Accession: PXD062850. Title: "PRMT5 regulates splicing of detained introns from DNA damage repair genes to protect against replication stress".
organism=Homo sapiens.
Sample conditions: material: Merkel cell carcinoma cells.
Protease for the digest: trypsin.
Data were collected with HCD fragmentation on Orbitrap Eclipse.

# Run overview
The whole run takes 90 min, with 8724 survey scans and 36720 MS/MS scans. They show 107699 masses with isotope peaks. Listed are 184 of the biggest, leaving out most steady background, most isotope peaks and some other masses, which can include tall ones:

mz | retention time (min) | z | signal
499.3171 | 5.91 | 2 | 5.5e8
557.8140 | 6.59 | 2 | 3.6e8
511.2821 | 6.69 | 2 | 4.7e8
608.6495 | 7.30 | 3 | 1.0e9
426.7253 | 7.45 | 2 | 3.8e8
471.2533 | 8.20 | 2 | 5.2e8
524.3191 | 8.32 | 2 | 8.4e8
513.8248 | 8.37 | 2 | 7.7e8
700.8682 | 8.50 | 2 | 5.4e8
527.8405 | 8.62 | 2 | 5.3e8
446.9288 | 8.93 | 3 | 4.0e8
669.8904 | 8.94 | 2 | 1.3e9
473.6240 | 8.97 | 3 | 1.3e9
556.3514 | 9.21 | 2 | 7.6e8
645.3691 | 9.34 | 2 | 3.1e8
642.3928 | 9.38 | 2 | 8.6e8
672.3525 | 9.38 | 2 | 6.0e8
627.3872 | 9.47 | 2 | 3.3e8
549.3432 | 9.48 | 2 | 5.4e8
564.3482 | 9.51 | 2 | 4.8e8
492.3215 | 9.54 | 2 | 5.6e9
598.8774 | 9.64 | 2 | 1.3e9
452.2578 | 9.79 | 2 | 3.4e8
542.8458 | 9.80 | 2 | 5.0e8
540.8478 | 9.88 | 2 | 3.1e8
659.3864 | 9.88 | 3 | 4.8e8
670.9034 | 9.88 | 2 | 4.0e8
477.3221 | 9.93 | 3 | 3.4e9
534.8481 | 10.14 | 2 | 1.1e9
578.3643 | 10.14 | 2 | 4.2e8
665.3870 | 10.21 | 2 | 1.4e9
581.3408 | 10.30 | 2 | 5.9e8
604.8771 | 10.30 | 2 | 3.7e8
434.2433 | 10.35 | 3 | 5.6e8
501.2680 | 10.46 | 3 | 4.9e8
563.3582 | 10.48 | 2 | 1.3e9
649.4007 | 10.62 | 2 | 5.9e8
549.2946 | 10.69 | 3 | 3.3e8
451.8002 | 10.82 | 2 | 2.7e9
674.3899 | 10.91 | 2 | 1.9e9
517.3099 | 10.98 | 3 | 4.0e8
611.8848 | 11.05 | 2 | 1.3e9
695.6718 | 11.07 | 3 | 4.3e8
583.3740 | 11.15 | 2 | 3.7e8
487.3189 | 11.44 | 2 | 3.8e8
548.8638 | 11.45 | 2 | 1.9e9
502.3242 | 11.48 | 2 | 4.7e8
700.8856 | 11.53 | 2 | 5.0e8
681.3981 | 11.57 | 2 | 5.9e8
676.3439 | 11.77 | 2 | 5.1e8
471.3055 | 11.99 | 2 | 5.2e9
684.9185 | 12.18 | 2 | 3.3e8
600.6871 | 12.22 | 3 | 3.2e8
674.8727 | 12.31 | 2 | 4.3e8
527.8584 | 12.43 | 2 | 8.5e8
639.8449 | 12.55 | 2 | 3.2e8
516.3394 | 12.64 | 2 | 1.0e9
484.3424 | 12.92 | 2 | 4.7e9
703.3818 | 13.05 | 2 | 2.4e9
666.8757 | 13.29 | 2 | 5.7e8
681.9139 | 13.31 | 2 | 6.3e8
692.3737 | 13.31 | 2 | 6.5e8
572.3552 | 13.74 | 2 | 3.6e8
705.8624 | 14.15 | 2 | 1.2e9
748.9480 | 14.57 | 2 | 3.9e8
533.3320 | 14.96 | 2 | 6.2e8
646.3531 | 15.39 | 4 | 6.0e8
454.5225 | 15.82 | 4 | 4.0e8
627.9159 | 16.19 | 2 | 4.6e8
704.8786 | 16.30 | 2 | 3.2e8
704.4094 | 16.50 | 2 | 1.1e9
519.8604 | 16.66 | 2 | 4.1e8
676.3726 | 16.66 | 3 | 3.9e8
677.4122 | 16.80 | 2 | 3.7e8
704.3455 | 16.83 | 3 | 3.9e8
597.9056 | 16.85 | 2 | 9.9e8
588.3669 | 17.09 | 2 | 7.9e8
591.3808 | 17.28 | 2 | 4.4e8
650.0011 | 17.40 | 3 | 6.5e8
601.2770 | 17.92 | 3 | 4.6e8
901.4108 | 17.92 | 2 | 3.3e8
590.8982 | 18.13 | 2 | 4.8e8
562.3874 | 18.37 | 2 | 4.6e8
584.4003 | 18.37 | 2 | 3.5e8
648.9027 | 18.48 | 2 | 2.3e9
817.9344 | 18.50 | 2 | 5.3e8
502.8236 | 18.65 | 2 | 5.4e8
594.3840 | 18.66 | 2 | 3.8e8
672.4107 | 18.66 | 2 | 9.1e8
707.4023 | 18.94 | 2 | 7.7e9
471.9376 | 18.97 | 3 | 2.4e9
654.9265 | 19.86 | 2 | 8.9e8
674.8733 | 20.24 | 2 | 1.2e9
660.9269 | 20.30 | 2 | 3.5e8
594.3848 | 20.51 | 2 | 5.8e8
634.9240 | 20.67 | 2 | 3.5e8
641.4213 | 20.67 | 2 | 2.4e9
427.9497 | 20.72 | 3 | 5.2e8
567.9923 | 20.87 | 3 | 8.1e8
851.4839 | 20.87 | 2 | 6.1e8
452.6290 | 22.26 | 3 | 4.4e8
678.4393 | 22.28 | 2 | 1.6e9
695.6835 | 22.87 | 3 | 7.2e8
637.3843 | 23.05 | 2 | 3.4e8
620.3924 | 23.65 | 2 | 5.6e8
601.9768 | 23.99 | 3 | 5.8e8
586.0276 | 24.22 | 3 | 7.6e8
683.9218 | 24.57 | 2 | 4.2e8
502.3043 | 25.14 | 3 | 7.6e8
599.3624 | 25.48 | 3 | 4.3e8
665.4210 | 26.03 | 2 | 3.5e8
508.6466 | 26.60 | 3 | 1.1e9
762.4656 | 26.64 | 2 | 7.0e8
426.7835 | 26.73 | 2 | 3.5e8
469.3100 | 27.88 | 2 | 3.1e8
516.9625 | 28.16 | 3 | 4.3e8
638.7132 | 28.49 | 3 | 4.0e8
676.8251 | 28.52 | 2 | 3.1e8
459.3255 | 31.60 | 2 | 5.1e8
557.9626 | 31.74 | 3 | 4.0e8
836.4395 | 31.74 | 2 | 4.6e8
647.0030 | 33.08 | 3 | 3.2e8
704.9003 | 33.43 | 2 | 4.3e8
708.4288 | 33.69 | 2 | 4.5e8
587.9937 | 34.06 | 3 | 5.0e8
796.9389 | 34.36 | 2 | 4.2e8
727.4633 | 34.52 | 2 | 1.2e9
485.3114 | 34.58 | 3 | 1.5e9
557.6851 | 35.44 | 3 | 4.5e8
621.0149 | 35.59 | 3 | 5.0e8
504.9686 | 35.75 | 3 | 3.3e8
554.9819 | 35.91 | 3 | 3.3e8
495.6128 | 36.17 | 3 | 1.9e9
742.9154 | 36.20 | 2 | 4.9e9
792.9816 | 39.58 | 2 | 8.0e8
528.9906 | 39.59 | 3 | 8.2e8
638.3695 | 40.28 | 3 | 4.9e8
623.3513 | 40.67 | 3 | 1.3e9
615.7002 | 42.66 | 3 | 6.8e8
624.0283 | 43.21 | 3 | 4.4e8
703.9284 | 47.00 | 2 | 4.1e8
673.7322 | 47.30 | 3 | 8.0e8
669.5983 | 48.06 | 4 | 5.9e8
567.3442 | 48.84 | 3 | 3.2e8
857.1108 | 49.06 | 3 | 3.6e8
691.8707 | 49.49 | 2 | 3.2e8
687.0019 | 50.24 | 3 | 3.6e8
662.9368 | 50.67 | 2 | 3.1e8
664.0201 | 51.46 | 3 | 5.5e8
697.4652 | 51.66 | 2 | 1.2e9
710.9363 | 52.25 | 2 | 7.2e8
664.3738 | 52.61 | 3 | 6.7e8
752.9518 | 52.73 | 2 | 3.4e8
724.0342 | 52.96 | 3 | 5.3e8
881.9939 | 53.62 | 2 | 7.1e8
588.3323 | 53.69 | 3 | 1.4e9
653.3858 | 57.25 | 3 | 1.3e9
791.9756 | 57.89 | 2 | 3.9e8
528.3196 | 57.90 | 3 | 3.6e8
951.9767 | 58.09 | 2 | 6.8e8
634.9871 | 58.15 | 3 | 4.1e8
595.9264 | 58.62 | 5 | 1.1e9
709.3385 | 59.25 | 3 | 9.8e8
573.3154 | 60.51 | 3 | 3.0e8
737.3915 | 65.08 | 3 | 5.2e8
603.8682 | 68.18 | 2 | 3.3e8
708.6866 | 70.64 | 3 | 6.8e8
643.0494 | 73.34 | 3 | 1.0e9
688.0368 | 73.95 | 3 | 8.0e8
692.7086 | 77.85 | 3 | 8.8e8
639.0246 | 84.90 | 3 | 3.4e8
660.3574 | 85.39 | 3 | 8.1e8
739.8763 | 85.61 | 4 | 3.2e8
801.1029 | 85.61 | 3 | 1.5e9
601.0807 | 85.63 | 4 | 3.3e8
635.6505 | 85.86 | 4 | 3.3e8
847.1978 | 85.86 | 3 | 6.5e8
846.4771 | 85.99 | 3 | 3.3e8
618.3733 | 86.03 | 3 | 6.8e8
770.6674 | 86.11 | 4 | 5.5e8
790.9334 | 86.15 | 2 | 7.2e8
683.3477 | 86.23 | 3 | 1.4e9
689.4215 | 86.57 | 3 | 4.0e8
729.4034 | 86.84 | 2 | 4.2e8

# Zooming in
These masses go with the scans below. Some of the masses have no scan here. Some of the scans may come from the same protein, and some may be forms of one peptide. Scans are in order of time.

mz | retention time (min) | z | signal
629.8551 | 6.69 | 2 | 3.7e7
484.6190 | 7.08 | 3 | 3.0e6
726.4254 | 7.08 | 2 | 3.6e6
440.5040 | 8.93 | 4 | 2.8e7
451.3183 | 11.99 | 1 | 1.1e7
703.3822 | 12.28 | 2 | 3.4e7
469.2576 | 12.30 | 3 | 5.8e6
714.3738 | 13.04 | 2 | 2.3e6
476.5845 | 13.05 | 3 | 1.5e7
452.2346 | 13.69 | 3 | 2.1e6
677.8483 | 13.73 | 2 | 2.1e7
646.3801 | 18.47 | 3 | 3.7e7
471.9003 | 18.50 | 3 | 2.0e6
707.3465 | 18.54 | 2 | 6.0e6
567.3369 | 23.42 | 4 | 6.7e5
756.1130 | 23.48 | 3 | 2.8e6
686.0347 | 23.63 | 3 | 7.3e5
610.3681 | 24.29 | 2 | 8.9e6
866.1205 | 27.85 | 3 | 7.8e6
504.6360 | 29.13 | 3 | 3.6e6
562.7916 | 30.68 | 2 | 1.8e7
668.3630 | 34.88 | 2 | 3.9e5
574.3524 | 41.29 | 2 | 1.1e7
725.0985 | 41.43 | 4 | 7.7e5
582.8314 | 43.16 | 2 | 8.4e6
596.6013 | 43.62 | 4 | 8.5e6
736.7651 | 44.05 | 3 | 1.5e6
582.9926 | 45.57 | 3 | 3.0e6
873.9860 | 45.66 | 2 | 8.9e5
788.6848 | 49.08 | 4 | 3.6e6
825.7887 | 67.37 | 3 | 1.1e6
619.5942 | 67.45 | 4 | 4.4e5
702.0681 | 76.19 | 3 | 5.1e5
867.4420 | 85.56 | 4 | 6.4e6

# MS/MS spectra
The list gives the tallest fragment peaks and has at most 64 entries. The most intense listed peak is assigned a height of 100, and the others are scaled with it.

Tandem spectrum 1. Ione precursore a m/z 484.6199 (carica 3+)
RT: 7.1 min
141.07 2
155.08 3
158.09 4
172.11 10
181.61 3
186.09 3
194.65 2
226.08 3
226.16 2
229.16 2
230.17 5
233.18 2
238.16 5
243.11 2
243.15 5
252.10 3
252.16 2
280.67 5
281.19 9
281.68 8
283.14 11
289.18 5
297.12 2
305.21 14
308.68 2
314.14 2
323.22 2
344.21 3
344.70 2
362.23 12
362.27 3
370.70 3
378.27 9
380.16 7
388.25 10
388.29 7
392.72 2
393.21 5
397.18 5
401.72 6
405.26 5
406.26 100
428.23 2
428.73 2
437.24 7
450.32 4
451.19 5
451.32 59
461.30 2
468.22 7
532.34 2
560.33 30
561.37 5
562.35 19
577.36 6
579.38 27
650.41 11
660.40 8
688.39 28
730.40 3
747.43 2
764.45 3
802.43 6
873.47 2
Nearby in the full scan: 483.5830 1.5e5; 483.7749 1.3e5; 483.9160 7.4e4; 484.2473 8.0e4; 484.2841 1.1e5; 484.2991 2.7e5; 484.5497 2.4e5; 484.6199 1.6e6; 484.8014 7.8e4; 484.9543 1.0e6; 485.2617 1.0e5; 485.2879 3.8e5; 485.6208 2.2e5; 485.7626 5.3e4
Fragment ions:
- 406.26: b1
- 451.32: y1
- 560.33: b3
- 688.39: b4
- 579.38: y2
- 562.35: y2-NH3
- 305.21: cleaved tag
- 283.14: internal PGQ
- 650.41: y3
- 378.27: a1
- 660.40: a4
- 281.68: y2-NH3++
- 468.22: internal PGQNA
- 802.43: b5
- 561.37: y2-H2O
- 397.18: internal PGQN
- 158.09: internal GQ-CO
- 186.09: internal GQ
- 155.08: internal PG
- 764.45: y4
- 747.43: y4-NH3
- 873.47: b6
- 243.11: internal QN
- 532.34: a3
- 226.16: y1++
- 314.14: internal QNA
Suggested sequence: [+304.2071]-TPGQNAQK[+304.2071]
Conf.: 99%

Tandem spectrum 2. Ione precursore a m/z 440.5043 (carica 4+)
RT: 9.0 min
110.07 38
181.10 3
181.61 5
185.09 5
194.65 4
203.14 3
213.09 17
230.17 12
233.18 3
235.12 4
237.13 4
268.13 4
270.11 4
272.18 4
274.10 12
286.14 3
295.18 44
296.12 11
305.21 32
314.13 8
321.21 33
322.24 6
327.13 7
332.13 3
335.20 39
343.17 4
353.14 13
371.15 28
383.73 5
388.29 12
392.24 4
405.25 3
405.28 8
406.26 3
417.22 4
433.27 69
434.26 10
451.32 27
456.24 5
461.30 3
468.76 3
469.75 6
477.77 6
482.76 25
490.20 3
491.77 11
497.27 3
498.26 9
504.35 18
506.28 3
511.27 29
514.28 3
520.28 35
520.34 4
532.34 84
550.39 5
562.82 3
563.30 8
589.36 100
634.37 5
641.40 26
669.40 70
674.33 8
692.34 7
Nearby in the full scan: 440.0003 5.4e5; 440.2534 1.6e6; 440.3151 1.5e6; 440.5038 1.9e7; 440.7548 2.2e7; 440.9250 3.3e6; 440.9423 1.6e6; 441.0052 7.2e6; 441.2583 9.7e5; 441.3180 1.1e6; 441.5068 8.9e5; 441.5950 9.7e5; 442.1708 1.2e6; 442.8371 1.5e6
Fragment ions:
- 589.36: y3-H2O
- 532.34: b2
- 669.40: b3
- 433.27: b1
- 295.18: y3-H2O++
- 335.20: b3++
- 110.07: immonium H
- 520.28: b7++
- 305.21: cleaved tag
- 511.27: b7-H2O++
- 371.15: internal PDTG
- 451.32: y1
- 641.40: a3
- 482.76: b6-H2O++
- 504.35: a2
- 213.09: internal PD
- 274.10: internal DTG
- 296.12: internal PDT-H2O
- 491.77: b6++
- 314.13: internal PDT
- 405.28: a1
- 185.09: internal PD-CO
- 383.73: b4++
- 520.34: y2
- 235.12: internal HP
- 237.13: internal VH
- 497.27: y7++
Suggested sequence: [+304.2071]-QVHPDTGISS[-18.0106]K[+304.2071]
Conf.: 65%
Other contenders: [+304.2071]-QVHPDTGIS[-18.0106]SK[+304.2071] - 10%; [+304.2071]-QVHPDT[-18.0106]GISSK[+304.2071] - 10%

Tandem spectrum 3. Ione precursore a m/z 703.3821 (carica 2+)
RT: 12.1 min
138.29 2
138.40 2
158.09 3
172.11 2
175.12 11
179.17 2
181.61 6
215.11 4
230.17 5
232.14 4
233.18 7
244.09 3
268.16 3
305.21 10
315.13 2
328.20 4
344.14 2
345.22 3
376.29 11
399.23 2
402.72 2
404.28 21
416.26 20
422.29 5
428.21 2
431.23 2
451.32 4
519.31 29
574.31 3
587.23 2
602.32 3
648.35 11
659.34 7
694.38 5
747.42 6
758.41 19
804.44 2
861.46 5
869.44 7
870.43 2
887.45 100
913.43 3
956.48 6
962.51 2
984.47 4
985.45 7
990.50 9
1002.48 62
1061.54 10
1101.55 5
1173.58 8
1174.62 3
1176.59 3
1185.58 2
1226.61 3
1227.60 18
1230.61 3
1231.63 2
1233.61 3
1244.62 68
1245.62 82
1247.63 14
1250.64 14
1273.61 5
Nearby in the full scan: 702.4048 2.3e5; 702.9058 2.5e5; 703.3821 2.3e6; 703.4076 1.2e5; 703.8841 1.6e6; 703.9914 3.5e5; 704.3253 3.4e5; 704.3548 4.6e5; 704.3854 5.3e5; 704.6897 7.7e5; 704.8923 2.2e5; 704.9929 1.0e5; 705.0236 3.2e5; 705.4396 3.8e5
Fragment ions:
- 887.45: y9
- 1002.48: y10
- 519.31: b2
- 404.28: b1
- 416.26: y4
- 758.41: y8
- 376.29: a1
- 175.12: y1
- 648.35: b3
- 1061.54: b8
- 305.21: cleaved tag
- 990.50: b7
- 869.44: y9-H2O
- 985.45: y10-NH3
- 659.34: y7
- 747.42: b4
- 694.38: p-H2O++
- 861.46: b6
- 984.47: y10-H2O
- 232.14: y2
- 328.20: y3-NH3
- 215.11: y2-NH3
- 345.22: y3
- 244.09: internal GGE
- 158.09: y1-NH3
- 1174.62: b9
- 602.32: y6
- 315.13: internal GGEA
- 804.44: b5
- 399.23: y4-NH3
- 962.51: a7
- 870.43: y9-NH3
- 344.14: internal DEV
Suggested sequence: [+304.2071]-VDEVGGEALGR
Conf.: 99%

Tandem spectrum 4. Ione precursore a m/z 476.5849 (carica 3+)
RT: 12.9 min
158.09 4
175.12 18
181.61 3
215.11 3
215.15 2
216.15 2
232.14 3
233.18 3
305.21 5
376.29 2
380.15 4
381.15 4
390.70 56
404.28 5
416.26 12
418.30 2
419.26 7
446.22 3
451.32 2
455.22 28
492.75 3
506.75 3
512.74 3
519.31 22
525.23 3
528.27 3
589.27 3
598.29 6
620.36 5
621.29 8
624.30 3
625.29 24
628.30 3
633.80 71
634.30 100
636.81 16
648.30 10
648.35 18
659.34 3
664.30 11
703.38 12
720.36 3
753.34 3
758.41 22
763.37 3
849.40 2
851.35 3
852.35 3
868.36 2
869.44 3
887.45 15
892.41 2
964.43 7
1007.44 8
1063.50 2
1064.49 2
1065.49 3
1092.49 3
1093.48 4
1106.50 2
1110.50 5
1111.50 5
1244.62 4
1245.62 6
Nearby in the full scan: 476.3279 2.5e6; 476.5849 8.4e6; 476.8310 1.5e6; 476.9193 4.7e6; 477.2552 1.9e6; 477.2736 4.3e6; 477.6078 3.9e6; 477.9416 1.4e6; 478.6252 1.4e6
Relative to scan 3, the neutral mass is about 21.98 Da heavier. Shared peaks include scan 3's b1, b2, b3, y1, y2 and y4.
Fragment ions:
- 390.70: y8++
- 455.22: y9++
- 519.31: b2
- 175.12: y1
- 648.35: b3
- 416.26: y4
- 664.30: y7-NH3
- 1007.44: y10-NH3
- 404.28: b1
- 305.21: cleaved tag
- 620.36: a3
- 158.09: y1-NH3
- 446.22: y9-H2O++
- 215.11: y2-NH3
- 512.74: y10++
- 763.37: y8-NH3
- 232.14: y2
- 892.41: y9-NH3
- 376.29: a1
Suggested sequence: [+304.2071]-VDEVGGEALGR and a sodium ion in place of a proton (+21.982 Da), position not fixed by the fragments
Conf.: 90%

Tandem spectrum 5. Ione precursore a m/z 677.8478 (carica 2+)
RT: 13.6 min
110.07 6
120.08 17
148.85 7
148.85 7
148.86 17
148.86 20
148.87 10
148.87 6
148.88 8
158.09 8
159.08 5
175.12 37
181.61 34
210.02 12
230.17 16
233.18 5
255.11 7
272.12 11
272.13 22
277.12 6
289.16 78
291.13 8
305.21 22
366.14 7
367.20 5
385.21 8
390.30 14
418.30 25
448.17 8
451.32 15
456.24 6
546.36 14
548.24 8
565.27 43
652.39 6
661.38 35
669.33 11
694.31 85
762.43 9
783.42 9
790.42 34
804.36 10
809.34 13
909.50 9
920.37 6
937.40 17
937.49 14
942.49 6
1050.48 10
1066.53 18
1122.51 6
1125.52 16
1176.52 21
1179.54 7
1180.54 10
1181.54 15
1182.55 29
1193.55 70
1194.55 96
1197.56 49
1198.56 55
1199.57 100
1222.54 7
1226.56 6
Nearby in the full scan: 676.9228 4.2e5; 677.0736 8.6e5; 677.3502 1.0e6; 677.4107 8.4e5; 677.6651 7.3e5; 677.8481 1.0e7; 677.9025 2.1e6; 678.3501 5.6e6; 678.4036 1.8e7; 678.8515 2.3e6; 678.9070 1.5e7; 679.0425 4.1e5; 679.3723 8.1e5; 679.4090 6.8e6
Fragment ions:
- 694.31: y5
- 289.16: y2
- 565.27: y4
- 175.12: y1
- 661.38: b3
- 790.42: b4
- 418.30: b1
- 305.21: cleaved tag
- 272.13: y2-NH3
- 1066.53: b6
- 937.40: y7
- 120.08: immonium F
- 546.36: b2
- 937.49: b5
- 390.30: a1
- 809.34: y6
- 669.33: p-NH3++
- 909.50: a5
- 762.43: a4
- 548.24: y4-NH3
- 158.09: y1-NH3
- 920.37: y7-NH3
Suggested sequence: [+304.2071]-LQDEFENR
Conf.: 99%

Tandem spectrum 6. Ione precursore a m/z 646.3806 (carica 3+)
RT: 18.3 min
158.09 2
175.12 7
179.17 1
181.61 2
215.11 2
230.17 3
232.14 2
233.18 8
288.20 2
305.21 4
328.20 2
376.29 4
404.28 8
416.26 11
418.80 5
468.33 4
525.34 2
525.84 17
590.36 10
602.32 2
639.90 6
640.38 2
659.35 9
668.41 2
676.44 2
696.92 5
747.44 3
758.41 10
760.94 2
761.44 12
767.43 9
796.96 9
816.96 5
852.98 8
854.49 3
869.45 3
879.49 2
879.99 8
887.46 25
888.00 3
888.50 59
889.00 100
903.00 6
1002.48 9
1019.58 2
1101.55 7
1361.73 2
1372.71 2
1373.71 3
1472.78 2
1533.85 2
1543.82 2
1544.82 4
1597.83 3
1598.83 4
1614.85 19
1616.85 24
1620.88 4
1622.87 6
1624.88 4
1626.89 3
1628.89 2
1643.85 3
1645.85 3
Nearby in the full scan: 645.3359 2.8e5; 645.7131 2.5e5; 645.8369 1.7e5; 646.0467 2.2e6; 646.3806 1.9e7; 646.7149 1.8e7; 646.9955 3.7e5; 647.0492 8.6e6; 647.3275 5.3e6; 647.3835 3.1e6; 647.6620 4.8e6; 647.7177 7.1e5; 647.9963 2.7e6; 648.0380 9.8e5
Relative to scan 3, the neutral mass is about 531.37 Da heavier. Shared peaks include that scan's y1, y2, y4, y6, y7, y8, y9 and y10.
Fragment ions:
- 887.46: y9
- 525.84: b4++
- 761.44: b9++
- 416.26: y4
- 758.41: y8
- 590.36: b5++
- 767.43: y12++
- 796.96: b10++
- 659.35: y7
- 1002.48: y10
- 404.28: b1
- 175.12: y1
- 1101.55: y11
- 639.90: b6++
- 418.80: b2++
- 696.92: b8++
- 305.21: cleaved tag
- 468.33: b3++
- 376.29: a1
- 869.45: y9-H2O
- 668.41: b7++
- 602.32: y6
- 158.09: y1-NH3
- 640.38: p-H2O+++
- 215.11: y2-NH3
- 232.14: y2
- 328.20: y3-NH3
- 1533.85: y12
Suggested sequence: [+304.2071]-VK[+304.2071]VDEVGGEALGR
Conf.: 99%

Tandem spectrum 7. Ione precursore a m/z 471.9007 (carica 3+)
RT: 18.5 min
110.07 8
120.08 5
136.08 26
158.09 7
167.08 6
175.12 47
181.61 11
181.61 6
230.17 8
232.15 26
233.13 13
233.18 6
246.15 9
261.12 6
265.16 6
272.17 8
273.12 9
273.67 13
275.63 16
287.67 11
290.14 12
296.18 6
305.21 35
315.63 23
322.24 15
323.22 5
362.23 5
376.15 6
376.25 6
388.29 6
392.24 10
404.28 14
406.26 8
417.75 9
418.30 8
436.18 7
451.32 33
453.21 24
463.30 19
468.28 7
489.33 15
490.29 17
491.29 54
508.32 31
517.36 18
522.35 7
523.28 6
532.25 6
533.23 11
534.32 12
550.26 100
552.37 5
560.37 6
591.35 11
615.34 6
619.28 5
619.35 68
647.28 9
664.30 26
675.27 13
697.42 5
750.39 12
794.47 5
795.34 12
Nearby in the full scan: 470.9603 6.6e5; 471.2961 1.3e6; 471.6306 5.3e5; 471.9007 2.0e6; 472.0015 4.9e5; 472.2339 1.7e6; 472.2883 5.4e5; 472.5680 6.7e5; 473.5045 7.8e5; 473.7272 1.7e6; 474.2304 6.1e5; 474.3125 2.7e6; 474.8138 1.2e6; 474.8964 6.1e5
Fragment ions:
- 550.26: y4
- 619.35: b2
- 491.29: b1
- 175.12: y1
- 305.21: cleaved tag
- 136.08: immonium Y
- 664.30: y5
- 453.21: y3
- 463.30: a1
- 275.63: y4++
- 233.13: internal PY-CO
- 795.34: y6
- 290.14: y2
- 750.39: b3
- 591.35: a2
- 533.23: y4-NH3
- 647.28: y5-NH3
- 273.12: y2-NH3
- 436.18: y3-NH3
- 158.09: y1-NH3
- 376.15: internal PYD
- 532.25: y4-H2O
- 261.12: internal PY
Suggested sequence: [+304.2071]-WQMNPYDR
Conf.: 99%

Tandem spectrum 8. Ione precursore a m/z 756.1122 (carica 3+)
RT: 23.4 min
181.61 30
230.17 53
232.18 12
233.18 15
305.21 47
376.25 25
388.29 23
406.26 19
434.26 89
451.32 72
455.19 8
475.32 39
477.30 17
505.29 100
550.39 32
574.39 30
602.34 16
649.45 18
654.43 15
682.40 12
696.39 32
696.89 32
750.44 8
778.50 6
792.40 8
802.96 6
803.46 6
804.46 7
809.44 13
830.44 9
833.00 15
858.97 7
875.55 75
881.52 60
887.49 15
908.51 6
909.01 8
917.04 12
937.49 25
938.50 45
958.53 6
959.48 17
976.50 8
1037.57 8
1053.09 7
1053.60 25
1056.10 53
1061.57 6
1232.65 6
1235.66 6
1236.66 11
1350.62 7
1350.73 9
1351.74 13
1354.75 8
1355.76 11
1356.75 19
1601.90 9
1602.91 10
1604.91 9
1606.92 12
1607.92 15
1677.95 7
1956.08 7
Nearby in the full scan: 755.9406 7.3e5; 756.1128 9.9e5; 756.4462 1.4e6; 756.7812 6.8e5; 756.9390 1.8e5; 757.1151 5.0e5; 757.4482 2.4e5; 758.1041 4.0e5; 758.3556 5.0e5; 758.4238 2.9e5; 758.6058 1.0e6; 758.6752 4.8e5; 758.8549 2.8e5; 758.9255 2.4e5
Fragment ions:
- 505.29: b2
- 434.26: b1
- 875.55: y5
- 451.32: y1
- 881.52: y10++
- 305.21: cleaved tag
- 696.89: b7++ M+1
- 550.39: y2
- 696.39: b7++
- 406.26: a1
- 649.45: y3
- 477.30: a2
- 959.48: b6
- 602.34: b3
- 833.00: y9++
- 654.43: y6++
- 887.49: internal PPMEK[+304.2071]
- 809.44: b9++
- 917.04: y11++
- 830.44: b5
- 455.19: internal PPME
- 909.01: b11++ M+1
- 750.44: p-NH3+++
- 858.97: b10++
- 778.50: y4
- 908.51: b11++
Suggested sequence: [+304.2071]-EAPPMEK[+304.2071]PEVVK[+304.2071]
Conf.: 99%

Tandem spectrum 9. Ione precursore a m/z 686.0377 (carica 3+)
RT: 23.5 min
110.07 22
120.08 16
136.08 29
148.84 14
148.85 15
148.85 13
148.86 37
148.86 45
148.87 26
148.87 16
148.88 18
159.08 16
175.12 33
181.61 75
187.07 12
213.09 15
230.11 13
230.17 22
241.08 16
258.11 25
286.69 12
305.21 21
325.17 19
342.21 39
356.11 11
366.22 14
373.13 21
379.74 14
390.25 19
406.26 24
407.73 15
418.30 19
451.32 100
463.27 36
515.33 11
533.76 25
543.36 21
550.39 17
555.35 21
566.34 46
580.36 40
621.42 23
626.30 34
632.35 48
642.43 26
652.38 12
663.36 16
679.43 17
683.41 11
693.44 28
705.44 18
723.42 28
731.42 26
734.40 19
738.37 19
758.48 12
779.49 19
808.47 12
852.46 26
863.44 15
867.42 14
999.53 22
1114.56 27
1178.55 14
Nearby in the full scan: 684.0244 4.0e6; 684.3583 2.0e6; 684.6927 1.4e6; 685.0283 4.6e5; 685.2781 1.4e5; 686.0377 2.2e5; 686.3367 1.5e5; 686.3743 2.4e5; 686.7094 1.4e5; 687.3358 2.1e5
Fragment ions:
- 175.12: y1
- 642.43: y6
- 406.26: a1
- 110.07: immonium H
- 305.21: cleaved tag
- 543.36: y5
- 390.25: y7++
- 734.40: b5
- 779.49: y7
- 663.36: b4
- 863.44: b6
- 1178.55: b9
Suggested sequence: [+304.2071]-EASAAEEADVHVAVVVR
Conf.: 99%

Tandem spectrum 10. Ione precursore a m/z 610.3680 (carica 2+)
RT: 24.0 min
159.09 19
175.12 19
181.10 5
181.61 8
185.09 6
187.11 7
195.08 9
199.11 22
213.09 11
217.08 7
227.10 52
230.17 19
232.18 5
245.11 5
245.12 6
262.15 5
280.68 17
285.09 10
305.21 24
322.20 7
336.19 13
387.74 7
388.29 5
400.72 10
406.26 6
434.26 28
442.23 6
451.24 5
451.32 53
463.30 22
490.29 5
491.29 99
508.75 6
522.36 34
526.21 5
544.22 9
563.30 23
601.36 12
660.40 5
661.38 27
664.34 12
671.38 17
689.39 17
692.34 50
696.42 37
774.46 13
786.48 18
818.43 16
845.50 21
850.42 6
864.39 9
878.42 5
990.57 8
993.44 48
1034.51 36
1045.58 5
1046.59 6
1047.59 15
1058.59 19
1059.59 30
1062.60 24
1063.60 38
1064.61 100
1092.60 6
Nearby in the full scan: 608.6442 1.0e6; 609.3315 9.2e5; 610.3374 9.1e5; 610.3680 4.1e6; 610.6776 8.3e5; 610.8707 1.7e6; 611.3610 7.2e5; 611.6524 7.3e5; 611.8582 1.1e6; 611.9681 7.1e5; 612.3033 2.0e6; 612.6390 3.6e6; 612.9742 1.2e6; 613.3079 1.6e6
Fragment ions:
- 434.26: b1
- 661.38: b3
- 305.21: cleaved tag
- 845.50: b5
- 175.12: y1
- 786.48: y7
- 774.46: b4
- 601.36: p-H2O++
- 406.26: a1
- 245.12: y2-NH3
- 262.15: y2
Suggested sequence: [+304.2071]-ELNLAISR
Conf.: 90%

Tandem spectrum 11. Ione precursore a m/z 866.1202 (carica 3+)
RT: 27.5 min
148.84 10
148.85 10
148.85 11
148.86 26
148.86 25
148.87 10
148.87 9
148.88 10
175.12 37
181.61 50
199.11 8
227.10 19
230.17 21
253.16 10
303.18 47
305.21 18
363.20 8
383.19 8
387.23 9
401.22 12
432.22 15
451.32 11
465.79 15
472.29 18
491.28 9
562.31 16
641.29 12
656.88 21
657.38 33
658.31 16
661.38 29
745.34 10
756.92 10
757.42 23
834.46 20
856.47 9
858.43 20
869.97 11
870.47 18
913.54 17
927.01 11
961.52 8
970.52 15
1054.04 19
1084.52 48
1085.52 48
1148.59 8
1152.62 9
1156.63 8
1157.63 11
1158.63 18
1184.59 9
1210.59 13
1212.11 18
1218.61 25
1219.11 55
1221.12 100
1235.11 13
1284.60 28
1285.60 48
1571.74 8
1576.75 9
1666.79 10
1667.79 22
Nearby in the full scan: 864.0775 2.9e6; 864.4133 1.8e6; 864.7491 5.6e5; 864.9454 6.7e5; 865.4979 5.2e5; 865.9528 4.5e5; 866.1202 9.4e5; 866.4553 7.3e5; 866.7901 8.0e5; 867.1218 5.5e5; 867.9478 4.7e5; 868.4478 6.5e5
Fragment ions:
- 1085.52: y9 M+1
- 1084.52: y9
- 303.18: y2
- 175.12: y1
- 657.38: b10++ M+1
- 661.38: b4
- 1284.60: y11
- 656.88: b10++
- 858.43: y7
- 305.21: cleaved tag
- 870.47: b14++ M+1
- 913.54: b6-NH3
- 562.31: b3
- 658.31: y5
- 432.22: y3
- 465.79: b6++
- 641.29: y5-NH3
- 869.97: b14++
- 745.34: y6
- 1666.79: y15
- 756.92: b12++
- 491.28: b2
- 383.19: internal PGLD
Suggested sequence: [+304.2071]-GEAVLRPGLDAEPELSPEEQR
Conf.: 99%

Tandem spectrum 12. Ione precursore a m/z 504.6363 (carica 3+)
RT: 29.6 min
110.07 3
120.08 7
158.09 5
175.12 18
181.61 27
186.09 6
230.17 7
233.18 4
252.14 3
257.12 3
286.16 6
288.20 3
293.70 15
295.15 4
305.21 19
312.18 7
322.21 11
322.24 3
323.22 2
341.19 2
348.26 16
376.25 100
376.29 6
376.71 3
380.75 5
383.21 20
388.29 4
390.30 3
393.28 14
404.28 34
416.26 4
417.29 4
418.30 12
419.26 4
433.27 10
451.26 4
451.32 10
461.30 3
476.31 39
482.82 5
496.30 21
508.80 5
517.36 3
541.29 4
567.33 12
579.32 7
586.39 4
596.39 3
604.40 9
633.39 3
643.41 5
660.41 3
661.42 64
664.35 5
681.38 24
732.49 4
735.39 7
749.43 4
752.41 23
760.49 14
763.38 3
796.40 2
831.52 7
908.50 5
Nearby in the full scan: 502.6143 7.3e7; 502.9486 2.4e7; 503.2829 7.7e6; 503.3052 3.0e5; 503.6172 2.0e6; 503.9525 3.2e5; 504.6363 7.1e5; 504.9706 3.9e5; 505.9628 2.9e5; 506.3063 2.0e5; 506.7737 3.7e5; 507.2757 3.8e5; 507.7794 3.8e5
Fragment ions:
- 661.42: b4
- 404.28: b1
- 681.38: y6
- 752.41: y7
- 496.30: y4
- 383.21: y3
- 305.21: cleaved tag
- 175.12: y1
- 760.49: b5
- 567.33: y5
- 604.40: b3
- 735.39: y7-NH3
- 831.52: b6
- 312.18: y2
- 376.29: a1
- 186.09: internal AN
- 643.41: b4-H2O
- 908.50: y9
- 664.35: y6-NH3
- 158.09: y1-NH3
- 732.49: a5
- 295.15: y2-NH3
- 586.39: b3-H2O
- 110.07: immonium H
- 376.71: y7++
- 257.12: internal ANA
- 341.19: y6++
Suggested sequence: [+304.2071]-VVTGVANALAHR
Conf.: 99%

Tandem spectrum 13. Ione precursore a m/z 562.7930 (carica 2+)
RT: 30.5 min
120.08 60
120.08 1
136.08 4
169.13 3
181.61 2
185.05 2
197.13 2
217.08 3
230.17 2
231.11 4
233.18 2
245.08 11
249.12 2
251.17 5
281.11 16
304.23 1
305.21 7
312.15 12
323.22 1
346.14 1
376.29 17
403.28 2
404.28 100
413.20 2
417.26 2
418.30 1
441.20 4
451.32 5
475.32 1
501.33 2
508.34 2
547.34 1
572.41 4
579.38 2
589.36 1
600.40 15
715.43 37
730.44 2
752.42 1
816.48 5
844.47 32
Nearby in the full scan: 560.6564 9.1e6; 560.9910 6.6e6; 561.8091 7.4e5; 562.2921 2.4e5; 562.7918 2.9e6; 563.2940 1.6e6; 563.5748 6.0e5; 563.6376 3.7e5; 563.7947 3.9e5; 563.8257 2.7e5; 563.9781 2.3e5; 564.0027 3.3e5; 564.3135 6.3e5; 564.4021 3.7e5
Fragment ions:
- 404.28: b1
- 120.08: immonium F
- 715.43: b4
- 844.47: b5
- 376.29: a1
- 281.11: y2
- 600.40: b3
- 312.15: internal PVD
- 245.08: internal DE
- 305.21: cleaved tag
- 816.48: a5
- 441.20: internal PVDE
- 572.41: a3
- 169.13: internal PV-CO
- 217.08: internal DE-CO
- 501.33: b2
- 197.13: internal PV
Suggested sequence: [+304.2071]-VPVDEFD
Conf.: 90%

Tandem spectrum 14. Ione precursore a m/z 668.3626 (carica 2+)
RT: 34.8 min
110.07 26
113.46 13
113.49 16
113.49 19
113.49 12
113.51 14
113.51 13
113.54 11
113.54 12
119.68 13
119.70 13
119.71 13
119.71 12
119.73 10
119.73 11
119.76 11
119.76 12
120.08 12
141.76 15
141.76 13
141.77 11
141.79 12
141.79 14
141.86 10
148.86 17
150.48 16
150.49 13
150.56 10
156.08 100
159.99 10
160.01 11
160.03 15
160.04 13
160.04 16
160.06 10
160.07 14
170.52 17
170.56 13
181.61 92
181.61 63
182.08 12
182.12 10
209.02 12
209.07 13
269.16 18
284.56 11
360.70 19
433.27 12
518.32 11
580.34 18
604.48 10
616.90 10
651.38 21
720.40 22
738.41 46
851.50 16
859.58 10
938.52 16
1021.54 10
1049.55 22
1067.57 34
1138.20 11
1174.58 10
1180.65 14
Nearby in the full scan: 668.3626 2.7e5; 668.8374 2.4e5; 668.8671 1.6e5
Fragment ions:
- 156.08: y1
- 738.41: b5
- 1067.57: b8
- 110.07: immonium H
- 720.40: b5-H2O
- 1049.55: b8-H2O
- 651.38: b4
- 269.16: y2
- 580.34: b3
- 938.52: b7
- 851.50: b6
- 1180.65: b9
- 120.08: immonium F
- 433.27: b2
Suggested sequence: [+304.2071]-GAFASLSELH
Conf.: 99%

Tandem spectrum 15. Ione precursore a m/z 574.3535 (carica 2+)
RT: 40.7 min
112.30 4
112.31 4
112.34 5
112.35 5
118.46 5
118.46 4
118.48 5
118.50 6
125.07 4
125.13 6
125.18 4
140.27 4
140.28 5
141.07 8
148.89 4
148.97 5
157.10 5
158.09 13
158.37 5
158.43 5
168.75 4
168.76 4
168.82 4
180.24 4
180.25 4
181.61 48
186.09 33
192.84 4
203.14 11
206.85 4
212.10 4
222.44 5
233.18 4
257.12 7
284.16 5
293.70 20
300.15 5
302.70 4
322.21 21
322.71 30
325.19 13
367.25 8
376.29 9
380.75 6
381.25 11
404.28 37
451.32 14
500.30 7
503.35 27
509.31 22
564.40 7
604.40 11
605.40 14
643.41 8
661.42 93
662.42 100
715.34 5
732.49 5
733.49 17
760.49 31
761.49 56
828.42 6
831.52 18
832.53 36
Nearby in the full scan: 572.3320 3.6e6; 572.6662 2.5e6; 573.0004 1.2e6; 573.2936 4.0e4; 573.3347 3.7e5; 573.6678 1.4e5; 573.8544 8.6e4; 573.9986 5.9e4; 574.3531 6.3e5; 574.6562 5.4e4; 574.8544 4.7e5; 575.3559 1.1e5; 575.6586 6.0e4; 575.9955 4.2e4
Against scan 12, this peptide measures about 364.19 Da lighter. Shared peaks include that scan's b1, b3, b4, b5 and b6. Moved by the same mass: that scan's y5 to 203.14 (y2 here).
Fragment ions:
- 661.42: b4
- 404.28: b1
- 760.49: b5
- 503.35: b2
- 831.52: b6
- 604.40: b3
- 203.14: y2
- 376.29: a1
- 643.41: b4-H2O
- 257.12: internal ANA
- 732.49: a5
- 300.15: y3-NH3
Suggested sequence: [+304.2071]-VVTGVANAL
Conf.: 99%

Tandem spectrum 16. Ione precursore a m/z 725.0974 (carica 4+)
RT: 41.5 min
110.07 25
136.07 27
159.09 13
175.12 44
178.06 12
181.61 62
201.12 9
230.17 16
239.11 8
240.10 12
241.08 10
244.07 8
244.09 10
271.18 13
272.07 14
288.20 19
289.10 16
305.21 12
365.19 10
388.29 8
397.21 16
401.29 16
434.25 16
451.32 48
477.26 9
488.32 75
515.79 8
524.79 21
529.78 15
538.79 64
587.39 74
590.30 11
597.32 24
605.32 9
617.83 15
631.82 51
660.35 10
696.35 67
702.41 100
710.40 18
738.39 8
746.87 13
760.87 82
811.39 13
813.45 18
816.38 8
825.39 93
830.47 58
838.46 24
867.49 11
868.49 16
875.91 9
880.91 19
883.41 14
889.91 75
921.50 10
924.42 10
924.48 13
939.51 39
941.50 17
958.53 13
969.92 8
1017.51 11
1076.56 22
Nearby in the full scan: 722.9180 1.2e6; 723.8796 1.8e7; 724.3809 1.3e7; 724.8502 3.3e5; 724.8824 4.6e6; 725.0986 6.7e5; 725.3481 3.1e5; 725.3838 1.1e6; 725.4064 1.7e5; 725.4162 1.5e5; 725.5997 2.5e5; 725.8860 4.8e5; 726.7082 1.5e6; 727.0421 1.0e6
Fragment ions:
- 702.41: y6
- 825.39: b10++
- 760.87: b9++
- 488.32: y4
- 889.91: b11++
- 587.39: y5
- 696.35: b8++
- 538.79: b6++
- 830.47: y7
- 631.82: b7++
- 175.12: y1
- 939.51: b5
- 136.07: immonium Y
- 110.07: immonium H
- 838.46: b4
- 597.32: b2
- 1076.56: b6
- 288.20: y2
- 880.91: b11-H2O++
- 813.45: y7-NH3
- 710.40: b3
- 941.50: y8-NH3
- 401.29: y3
- 289.10: internal C[+57.0215]Q
- 434.25: b1
- 529.78: b6-H2O++
- 271.18: y2-NH3
- 958.53: y8
- 159.09: immonium W
- 305.21: cleaved tag
- 921.50: b5-H2O
- 244.09: internal QD
- 201.12: internal SL
- 969.92: b12++
- 816.38: b10-H2O++
- 239.11: internal TH
Suggested sequence: [+304.2071]-EYLQTHWEEEEC[+57.0215]QQDVSLLR at M+1
Conf.: 99%

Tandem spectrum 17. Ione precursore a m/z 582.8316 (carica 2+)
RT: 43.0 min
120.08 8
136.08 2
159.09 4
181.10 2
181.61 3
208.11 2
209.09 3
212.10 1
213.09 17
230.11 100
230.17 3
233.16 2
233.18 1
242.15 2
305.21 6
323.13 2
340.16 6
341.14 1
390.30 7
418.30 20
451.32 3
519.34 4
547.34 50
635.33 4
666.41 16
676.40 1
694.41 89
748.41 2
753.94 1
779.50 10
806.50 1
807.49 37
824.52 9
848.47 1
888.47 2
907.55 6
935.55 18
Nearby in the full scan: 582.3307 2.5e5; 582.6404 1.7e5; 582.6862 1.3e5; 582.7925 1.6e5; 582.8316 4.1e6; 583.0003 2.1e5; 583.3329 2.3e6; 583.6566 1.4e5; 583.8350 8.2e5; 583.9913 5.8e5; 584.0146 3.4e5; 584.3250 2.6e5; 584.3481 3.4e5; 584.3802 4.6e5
Fragment ions:
- 230.11: y2
- 694.41: b3
- 547.34: b2
- 807.49: b4
- 418.30: b1
- 935.55: b5
- 213.09: y2-NH3
- 666.41: a3
- 779.50: a4
- 120.08: immonium F
- 390.30: a1
- 340.16: y3-H2O
- 907.55: a5
- 305.21: cleaved tag
- 519.34: a2
- 242.15: internal IQ
- 341.14: y3-NH3
- 676.40: b3-H2O
- 212.10: y2-H2O
Suggested sequence: [+304.2071]-LEFIQPN
Conf.: 95%

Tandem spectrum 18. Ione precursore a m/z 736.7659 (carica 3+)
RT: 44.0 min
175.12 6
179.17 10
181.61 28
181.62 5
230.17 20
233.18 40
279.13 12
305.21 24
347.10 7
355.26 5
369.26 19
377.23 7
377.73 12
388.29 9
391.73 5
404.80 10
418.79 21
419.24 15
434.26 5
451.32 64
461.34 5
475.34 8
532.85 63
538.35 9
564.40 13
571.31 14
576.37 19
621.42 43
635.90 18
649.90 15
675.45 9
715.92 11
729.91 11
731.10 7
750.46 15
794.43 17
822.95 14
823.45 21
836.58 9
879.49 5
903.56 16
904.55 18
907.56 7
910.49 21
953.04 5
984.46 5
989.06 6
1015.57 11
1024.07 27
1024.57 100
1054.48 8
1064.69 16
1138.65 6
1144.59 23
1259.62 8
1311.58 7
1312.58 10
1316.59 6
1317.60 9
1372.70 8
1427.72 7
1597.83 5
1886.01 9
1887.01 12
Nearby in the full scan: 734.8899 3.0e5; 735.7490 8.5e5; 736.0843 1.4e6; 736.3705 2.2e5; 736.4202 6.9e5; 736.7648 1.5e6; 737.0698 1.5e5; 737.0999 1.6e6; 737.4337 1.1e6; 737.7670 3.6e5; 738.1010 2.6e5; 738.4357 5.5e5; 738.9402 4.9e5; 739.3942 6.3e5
Fragment ions:
- 451.32: y1
- 532.85: b4++
- 621.42: y3
- 305.21: cleaved tag
- 1144.59: y7
- 418.79: b2++
- 910.49: y5
- 823.45: b9++ M+1
- 369.26: b1++
- 576.37: b5++
- 794.43: b8++
- 1064.69: b4
- 649.90: b6++
- 750.46: y4
- 822.95: b9++
- 564.40: y2
- 729.91: b7++
- 836.58: b2
- 1372.70: y9
- 475.34: b3++
- 1259.62: y8
- 731.10: p-NH3+++
- 347.10: internal C[+57.0215]EG
- 879.49: b10++
Suggested sequence: [+304.2071]-K[+304.2071]VLDSFC[+57.0215]EGLK[+304.2071]
Conf.: 99%

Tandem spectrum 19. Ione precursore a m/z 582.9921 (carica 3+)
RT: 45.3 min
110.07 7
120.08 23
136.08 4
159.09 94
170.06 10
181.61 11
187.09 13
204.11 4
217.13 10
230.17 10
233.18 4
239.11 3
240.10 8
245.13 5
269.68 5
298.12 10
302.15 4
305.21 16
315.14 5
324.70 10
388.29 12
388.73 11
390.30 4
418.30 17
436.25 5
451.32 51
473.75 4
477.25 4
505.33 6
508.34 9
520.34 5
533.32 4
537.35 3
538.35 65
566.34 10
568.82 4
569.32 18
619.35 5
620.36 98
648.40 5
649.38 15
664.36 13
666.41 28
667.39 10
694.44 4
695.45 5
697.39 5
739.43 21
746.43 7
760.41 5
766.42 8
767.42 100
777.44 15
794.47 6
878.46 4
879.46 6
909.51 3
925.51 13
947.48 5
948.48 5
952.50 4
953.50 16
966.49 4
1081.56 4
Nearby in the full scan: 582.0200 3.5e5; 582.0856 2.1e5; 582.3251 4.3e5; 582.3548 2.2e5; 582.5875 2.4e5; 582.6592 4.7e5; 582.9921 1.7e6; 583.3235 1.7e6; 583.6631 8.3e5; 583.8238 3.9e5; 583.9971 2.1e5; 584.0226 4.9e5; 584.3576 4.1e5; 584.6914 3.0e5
Fragment ions:
- 767.42: b4
- 620.36: b3
- 159.09: immonium W
- 538.35: y2
- 451.32: y1
- 666.41: y3
- 120.08: immonium F
- 739.43: a4
- 418.30: b1
- 305.21: cleaved tag
- 953.50: b5
- 777.44: y4-NH3
- 649.38: y3-NH3
- 925.51: a5
- 388.73: y4-H2O++
- 324.70: y3-H2O++
- 505.33: b2
- 794.47: y4
- 520.34: y2-H2O
- 315.14: internal WQ
- 269.68: y2++
- 648.40: y3-H2O
- 390.30: a1
- 1081.56: b6
Suggested sequence: [+304.2071]-LSDFWQQSK[+304.2071]
Conf.: 99%

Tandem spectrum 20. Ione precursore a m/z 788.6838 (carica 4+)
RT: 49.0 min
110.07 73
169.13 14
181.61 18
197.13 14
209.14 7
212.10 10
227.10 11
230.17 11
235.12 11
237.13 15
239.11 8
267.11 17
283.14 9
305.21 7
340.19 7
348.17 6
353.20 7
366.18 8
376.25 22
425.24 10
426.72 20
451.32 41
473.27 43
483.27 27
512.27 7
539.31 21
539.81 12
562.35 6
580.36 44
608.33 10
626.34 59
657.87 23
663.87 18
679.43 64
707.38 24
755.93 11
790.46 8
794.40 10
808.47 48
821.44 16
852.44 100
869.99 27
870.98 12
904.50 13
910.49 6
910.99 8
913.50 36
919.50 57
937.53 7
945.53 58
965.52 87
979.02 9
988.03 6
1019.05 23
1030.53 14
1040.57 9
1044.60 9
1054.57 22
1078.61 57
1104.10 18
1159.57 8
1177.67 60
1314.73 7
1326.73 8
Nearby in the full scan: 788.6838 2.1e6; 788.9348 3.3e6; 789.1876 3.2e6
Fragment ions:
- 852.44: b5
- 965.52: b6
- 110.07: immonium H
- 679.43: y3
- 1177.67: b8
- 626.34: b3
- 945.53: y5
- 919.50: y14++
- 1078.61: b7
- 808.47: y4
- 580.36: y2
- 473.27: y5++
- 451.32: y1
- 913.50: b14++
- 869.99: b13++
- 707.38: y10++
- 657.87: b9++
- 1019.05: b16++
- 376.25: b1
- 1054.57: b17++
- 539.31: b2
- 1104.10: b18++
- 663.87: y9++
- 267.11: internal HE
- 821.44: y12++
- 237.13: internal VH
- 169.13: internal PV-CO
- 197.13: internal PV
- 904.50: b14-H2O++
- 870.98: y13++
- 235.12: internal HP
- 755.93: b11++
- 227.10: internal PE
- 425.24: internal PVLD
- 608.33: b3-H2O
- 212.10: internal PN
- 1044.60: y6
- 283.14: internal PNA
- 979.02: y15-H2O++
- 1326.73: y9
- 910.99: y14-NH3++
- 790.46: y4-H2O
- 239.11: internal HE-CO
- 366.18: internal VHE
- 209.14: internal VH-CO
- 1314.73: b9
- 340.19: internal PEL
- 305.21: cleaved tag
- 937.53: a6
- 512.27: internal PVLDS
- 348.17: internal VHE-H2O
- 910.49: y14-H2O++
- 562.35: y2-H2O
- 988.03: y15++
Suggested sequence: [+304.2071]-AYSPELIVHPVLDSPNAVHEVEK[+304.2071]
Conf.: 99%

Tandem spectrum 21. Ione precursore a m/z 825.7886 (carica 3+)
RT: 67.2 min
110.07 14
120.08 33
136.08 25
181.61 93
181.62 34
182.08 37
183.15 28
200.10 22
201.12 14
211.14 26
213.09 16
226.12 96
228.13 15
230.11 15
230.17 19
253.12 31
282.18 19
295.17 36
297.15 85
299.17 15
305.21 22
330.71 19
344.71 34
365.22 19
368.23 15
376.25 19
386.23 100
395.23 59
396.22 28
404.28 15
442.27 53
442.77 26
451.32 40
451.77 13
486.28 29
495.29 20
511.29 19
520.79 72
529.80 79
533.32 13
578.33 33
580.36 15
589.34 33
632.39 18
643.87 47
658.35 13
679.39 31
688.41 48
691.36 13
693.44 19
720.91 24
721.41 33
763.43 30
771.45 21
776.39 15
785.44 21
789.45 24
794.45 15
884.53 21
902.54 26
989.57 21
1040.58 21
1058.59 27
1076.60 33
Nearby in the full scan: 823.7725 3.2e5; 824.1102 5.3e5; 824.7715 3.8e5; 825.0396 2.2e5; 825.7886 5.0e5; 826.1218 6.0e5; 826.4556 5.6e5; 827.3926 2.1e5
Fragment ions:
- 386.23: b4-H2O++
- 226.12: internal PQ
- 297.15: internal PQA
- 529.80: b7-H2O++
- 395.23: b4++
- 442.27: b1
- 688.41: b3
- 643.87: b9++
- 182.08: y1
- 295.17: b2++
- 344.71: b3++
- 578.33: b8-H2O++
- 120.08: immonium F
- 721.41: b11-H2O++ M+1
- 1076.60: b7
- 589.34: b2
- 253.12: y2
- 679.39: b10++
- 486.28: b6-H2O++
- 396.22: internal PQAV
- 183.15: internal PL-CO
- 1058.59: b7-H2O
- 442.77: b5-H2O++
- 211.14: internal PL
- 902.54: b5
- 136.08: immonium Y
- 789.45: b4
- 720.91: b11-H2O++
- 200.10: internal QA
- 305.21: cleaved tag
- 771.45: b4-H2O
- 989.57: b6
- 884.53: b5-H2O
- 495.29: b6++
- 511.29: internal PLATQ
- 282.18: internal PLA
- 228.13: internal AVG
- 299.17: internal QAV
- 230.11: internal TQ
- 776.39: y8
- 110.07: immonium H
- 201.12: internal VT
- 451.77: b5++
Suggested sequence: [+304.2071]-HFVTISSPLATQIPQAVGAAY
Conf.: 99%

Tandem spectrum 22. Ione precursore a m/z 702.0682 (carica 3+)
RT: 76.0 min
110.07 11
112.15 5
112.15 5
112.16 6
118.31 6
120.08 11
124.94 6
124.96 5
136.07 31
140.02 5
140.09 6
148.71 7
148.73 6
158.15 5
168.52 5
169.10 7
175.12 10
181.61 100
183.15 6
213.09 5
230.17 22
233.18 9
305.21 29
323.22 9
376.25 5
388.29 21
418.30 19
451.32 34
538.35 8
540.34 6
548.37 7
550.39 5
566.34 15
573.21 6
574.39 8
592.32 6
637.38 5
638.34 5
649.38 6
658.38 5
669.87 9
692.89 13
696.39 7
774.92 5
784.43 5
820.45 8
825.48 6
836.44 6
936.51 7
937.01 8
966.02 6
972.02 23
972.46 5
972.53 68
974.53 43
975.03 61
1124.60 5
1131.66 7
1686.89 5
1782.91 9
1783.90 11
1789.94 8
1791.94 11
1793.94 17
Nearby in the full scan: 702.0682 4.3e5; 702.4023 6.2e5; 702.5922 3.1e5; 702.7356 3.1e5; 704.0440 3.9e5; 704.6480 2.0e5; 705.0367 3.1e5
Fragment ions:
- 451.32: y1
- 305.21: cleaved tag
- 418.30: b1
- 820.45: b4
- 538.35: y2
- 696.39: p-NH3+++
- 1686.89: y12
Suggested sequence: [+304.2071]-LC[+57.0215]LELLNVGVESK[+304.2071] + a sodium ion in place of a proton (+21.982 Da) (site open)
Conf.: 25%

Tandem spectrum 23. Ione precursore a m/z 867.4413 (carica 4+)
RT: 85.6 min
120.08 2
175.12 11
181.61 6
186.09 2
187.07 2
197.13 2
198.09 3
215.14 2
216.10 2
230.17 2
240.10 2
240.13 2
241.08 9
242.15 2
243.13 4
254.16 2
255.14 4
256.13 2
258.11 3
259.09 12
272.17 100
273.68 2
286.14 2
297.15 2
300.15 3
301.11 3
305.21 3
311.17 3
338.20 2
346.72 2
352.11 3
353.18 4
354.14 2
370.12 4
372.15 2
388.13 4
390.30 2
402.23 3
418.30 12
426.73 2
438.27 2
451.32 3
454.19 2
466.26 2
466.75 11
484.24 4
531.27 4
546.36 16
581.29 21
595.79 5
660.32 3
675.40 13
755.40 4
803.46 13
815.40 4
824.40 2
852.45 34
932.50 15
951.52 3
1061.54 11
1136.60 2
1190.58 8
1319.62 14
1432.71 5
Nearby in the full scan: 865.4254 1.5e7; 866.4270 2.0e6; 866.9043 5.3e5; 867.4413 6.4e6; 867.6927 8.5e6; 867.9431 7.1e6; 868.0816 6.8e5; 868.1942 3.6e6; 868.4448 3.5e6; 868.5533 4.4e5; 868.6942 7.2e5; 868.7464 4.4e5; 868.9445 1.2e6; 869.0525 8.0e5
Fragment ions:
- 272.17: y2
- 852.45: y8
- 581.29: internal PPSAID
- 546.36: b2
- 932.50: b5
- 1319.62: b8
- 803.46: b4
- 675.40: b3
- 259.09: internal EE
- 418.30: b1
- 1061.54: b6
- 175.12: y1
- 241.08: internal EE-H2O
- 1190.58: b7
- 1432.71: b9
- 370.12: internal EEE-H2O
- 484.24: internal PSAID
- 255.14: y2-NH3
- 755.40: y7
- 388.13: internal EEE
- 243.13: internal EL
- 353.18: internal PPSA
- 198.09: internal QS-H2O
- 305.21: cleaved tag
- 300.15: internal LEG
- 258.11: internal QE
- 301.11: internal DGQ
- 951.52: y9
- 254.16: y2-H2O
- 242.15: internal LQ
- 256.13: internal PSA
- 187.07: internal EG
- 186.09: internal GQ
- 215.14: internal EL-CO
- 390.30: a1
- 240.10: internal QE-H2O
- 216.10: internal QS
- 286.14: internal EGV
- 372.15: internal ADGQ
- 1136.60: y11
- 426.73: y8++
- 466.26: internal PPSAI
- 197.13: internal VP
Suggested sequence: [+304.2071]-LQEQEEEELQSVLEGVADGQVPPSAIDPR
Conf.: 99%

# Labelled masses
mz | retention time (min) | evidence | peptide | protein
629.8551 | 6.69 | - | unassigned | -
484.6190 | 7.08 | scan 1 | [+304.2071]-TPGQNAQK[+304.2071] | EIF4G2
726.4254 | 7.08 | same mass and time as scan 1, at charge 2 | [+304.2071]-TPGQNAQK[+304.2071] | EIF4G2
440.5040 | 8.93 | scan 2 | [+304.2071]-QVHPDTGISS[-18.0106]K[+304.2071] (site uncertain) | H2BC5 (or a close relative)
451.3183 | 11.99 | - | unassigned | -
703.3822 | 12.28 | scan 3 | [+304.2071]-VDEVGGEALGR | Hemoglobin fetal subunit beta (P02081) of Bos taurus (or a close relative), a contaminant
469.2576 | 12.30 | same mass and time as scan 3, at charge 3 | [+304.2071]-VDEVGGEALGR | Hemoglobin fetal subunit beta (P02081) of Bos taurus (or a close relative), a contaminant
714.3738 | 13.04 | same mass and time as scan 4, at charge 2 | [+304.2071]-VDEVGGEALGR with a sodium ion in place of a proton (+21.982 Da) (unlocalised) | Hemoglobin fetal subunit beta (P02081) of Bos taurus (or a close relative), a contaminant
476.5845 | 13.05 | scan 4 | [+304.2071]-VDEVGGEALGR + a sodium ion in place of a proton (+21.982 Da) (site open) | Hemoglobin fetal subunit beta (P02081) of Bos taurus (or a close relative), a contaminant
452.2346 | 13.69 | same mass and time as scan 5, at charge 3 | [+304.2071]-LQDEFENR | EIF4G2
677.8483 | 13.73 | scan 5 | [+304.2071]-LQDEFENR | EIF4G2
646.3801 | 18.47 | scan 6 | [+304.2071]-VK[+304.2071]VDEVGGEALGR | Hemoglobin fetal subunit beta (P02081) of Bos taurus (or a close relative), a contaminant
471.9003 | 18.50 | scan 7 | [+304.2071]-WQMNPYDR | DDX1
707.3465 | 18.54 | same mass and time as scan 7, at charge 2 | [+304.2071]-WQMNPYDR | DDX1
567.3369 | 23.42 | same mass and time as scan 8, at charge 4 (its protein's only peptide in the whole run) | [+304.2071]-EAPPMEK[+304.2071]PEVVK[+304.2071] | RPS15 (rests on one peptide)
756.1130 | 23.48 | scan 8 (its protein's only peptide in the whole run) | [+304.2071]-EAPPMEK[+304.2071]PEVVK[+304.2071] | RPS15 (rests on one peptide)
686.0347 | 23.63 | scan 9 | [+304.2071]-EASAAEEADVHVAVVVR | ENOPH1
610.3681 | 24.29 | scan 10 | [+304.2071]-ELNLAISR | POLD1
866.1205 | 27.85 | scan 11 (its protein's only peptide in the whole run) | [+304.2071]-GEAVLRPGLDAEPELSPEEQR | CHLSN (rests on one peptide)
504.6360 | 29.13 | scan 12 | [+304.2071]-VVTGVANALAHR | Hemoglobin fetal subunit beta (P02081) of Bos taurus (or a close relative), a contaminant
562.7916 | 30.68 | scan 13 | [+304.2071]-VPVDEFD | DDX1
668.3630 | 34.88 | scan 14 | [+304.2071]-GAFASLSELH | Hemoglobin fetal subunit beta (P02081) of Bos taurus (or a close relative), a contaminant
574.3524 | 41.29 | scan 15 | [+304.2071]-VVTGVANAL | Hemoglobin fetal subunit beta (P02081) of Bos taurus (or a close relative), a contaminant
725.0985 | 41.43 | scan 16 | [+304.2071]-EYLQTHWEEEEC[+57.0215]QQDVSLLR at M+1 | ENOPH1
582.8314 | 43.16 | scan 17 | [+304.2071]-LEFIQPN | BCKDHA
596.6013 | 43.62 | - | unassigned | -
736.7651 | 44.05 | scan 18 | [+304.2071]-K[+304.2071]VLDSFC[+57.0215]EGLK[+304.2071] | Hemoglobin fetal subunit beta (P02081) of Bos taurus (or a close relative), a contaminant
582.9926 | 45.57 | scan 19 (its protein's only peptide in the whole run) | [+304.2071]-LSDFWQQSK[+304.2071] | UBASH3B (rests on one peptide)
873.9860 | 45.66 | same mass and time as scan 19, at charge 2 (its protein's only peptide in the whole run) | [+304.2071]-LSDFWQQSK[+304.2071] | UBASH3B (rests on one peptide)
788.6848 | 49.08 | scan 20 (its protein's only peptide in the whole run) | [+304.2071]-AYSPELIVHPVLDSPNAVHEVEK[+304.2071] | NAXD (rests on one peptide)
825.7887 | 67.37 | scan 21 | [+304.2071]-HFVTISSPLATQIPQAVGAAY | BCKDHA
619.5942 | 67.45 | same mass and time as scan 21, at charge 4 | [+304.2071]-HFVTISSPLATQIPQAVGAAY | BCKDHA
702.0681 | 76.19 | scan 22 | [+304.2071]-LC[+57.0215]LELLNVGVESK[+304.2071] with a sodium ion in place of a proton (+21.982 Da) (unlocalised) (only a guess) | EIF4G2, if the peptide is right
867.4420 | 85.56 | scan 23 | [+304.2071]-LQEQEEEELQSVLEGVADGQVPPSAIDPR | POLD1

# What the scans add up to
- Scans 1 and 5: 2 peptides of Eukaryotic translation initiation factor 4 gamma 2 (EIF4G2, P78344). These scans cover residues 42-49 and 171-178 of its 907 residues. Scan 22 may belong here too.
- Scans 3, 4, 6, 12, 14, 15 and 18: 6 peptides of Hemoglobin fetal subunit beta (P02081, Bos taurus), a common contaminant. These scans cover residues 17-29, 65-75, 82-91 and 132-143 of its 145 residues.
- Scans 7 and 13: 2 peptides of ATP-dependent RNA helicase DDX1 (DDX1, Q92499). These scans cover residues 91-98 and 679-685 of its 740 residues.
- Scans 9 and 16: 2 peptides of Enolase-phosphatase E1 (ENOPH1, Q9UHY7). These scans cover residues 41-60 and 216-232 of its 261 residues.
- Scans 10 and 23: 2 peptides of DNA polymerase delta catalytic subunit (POLD1, P28340). These scans cover residues 50-78 and 167-174 of its 1107 residues.
- Scans 17 and 21: 2 peptides of 2-oxoisovalerate dehydrogenase subunit alpha, mitochondrial (BCKDHA, P12694). These scans cover residues 65-71 and 201-221 of its 445 residues.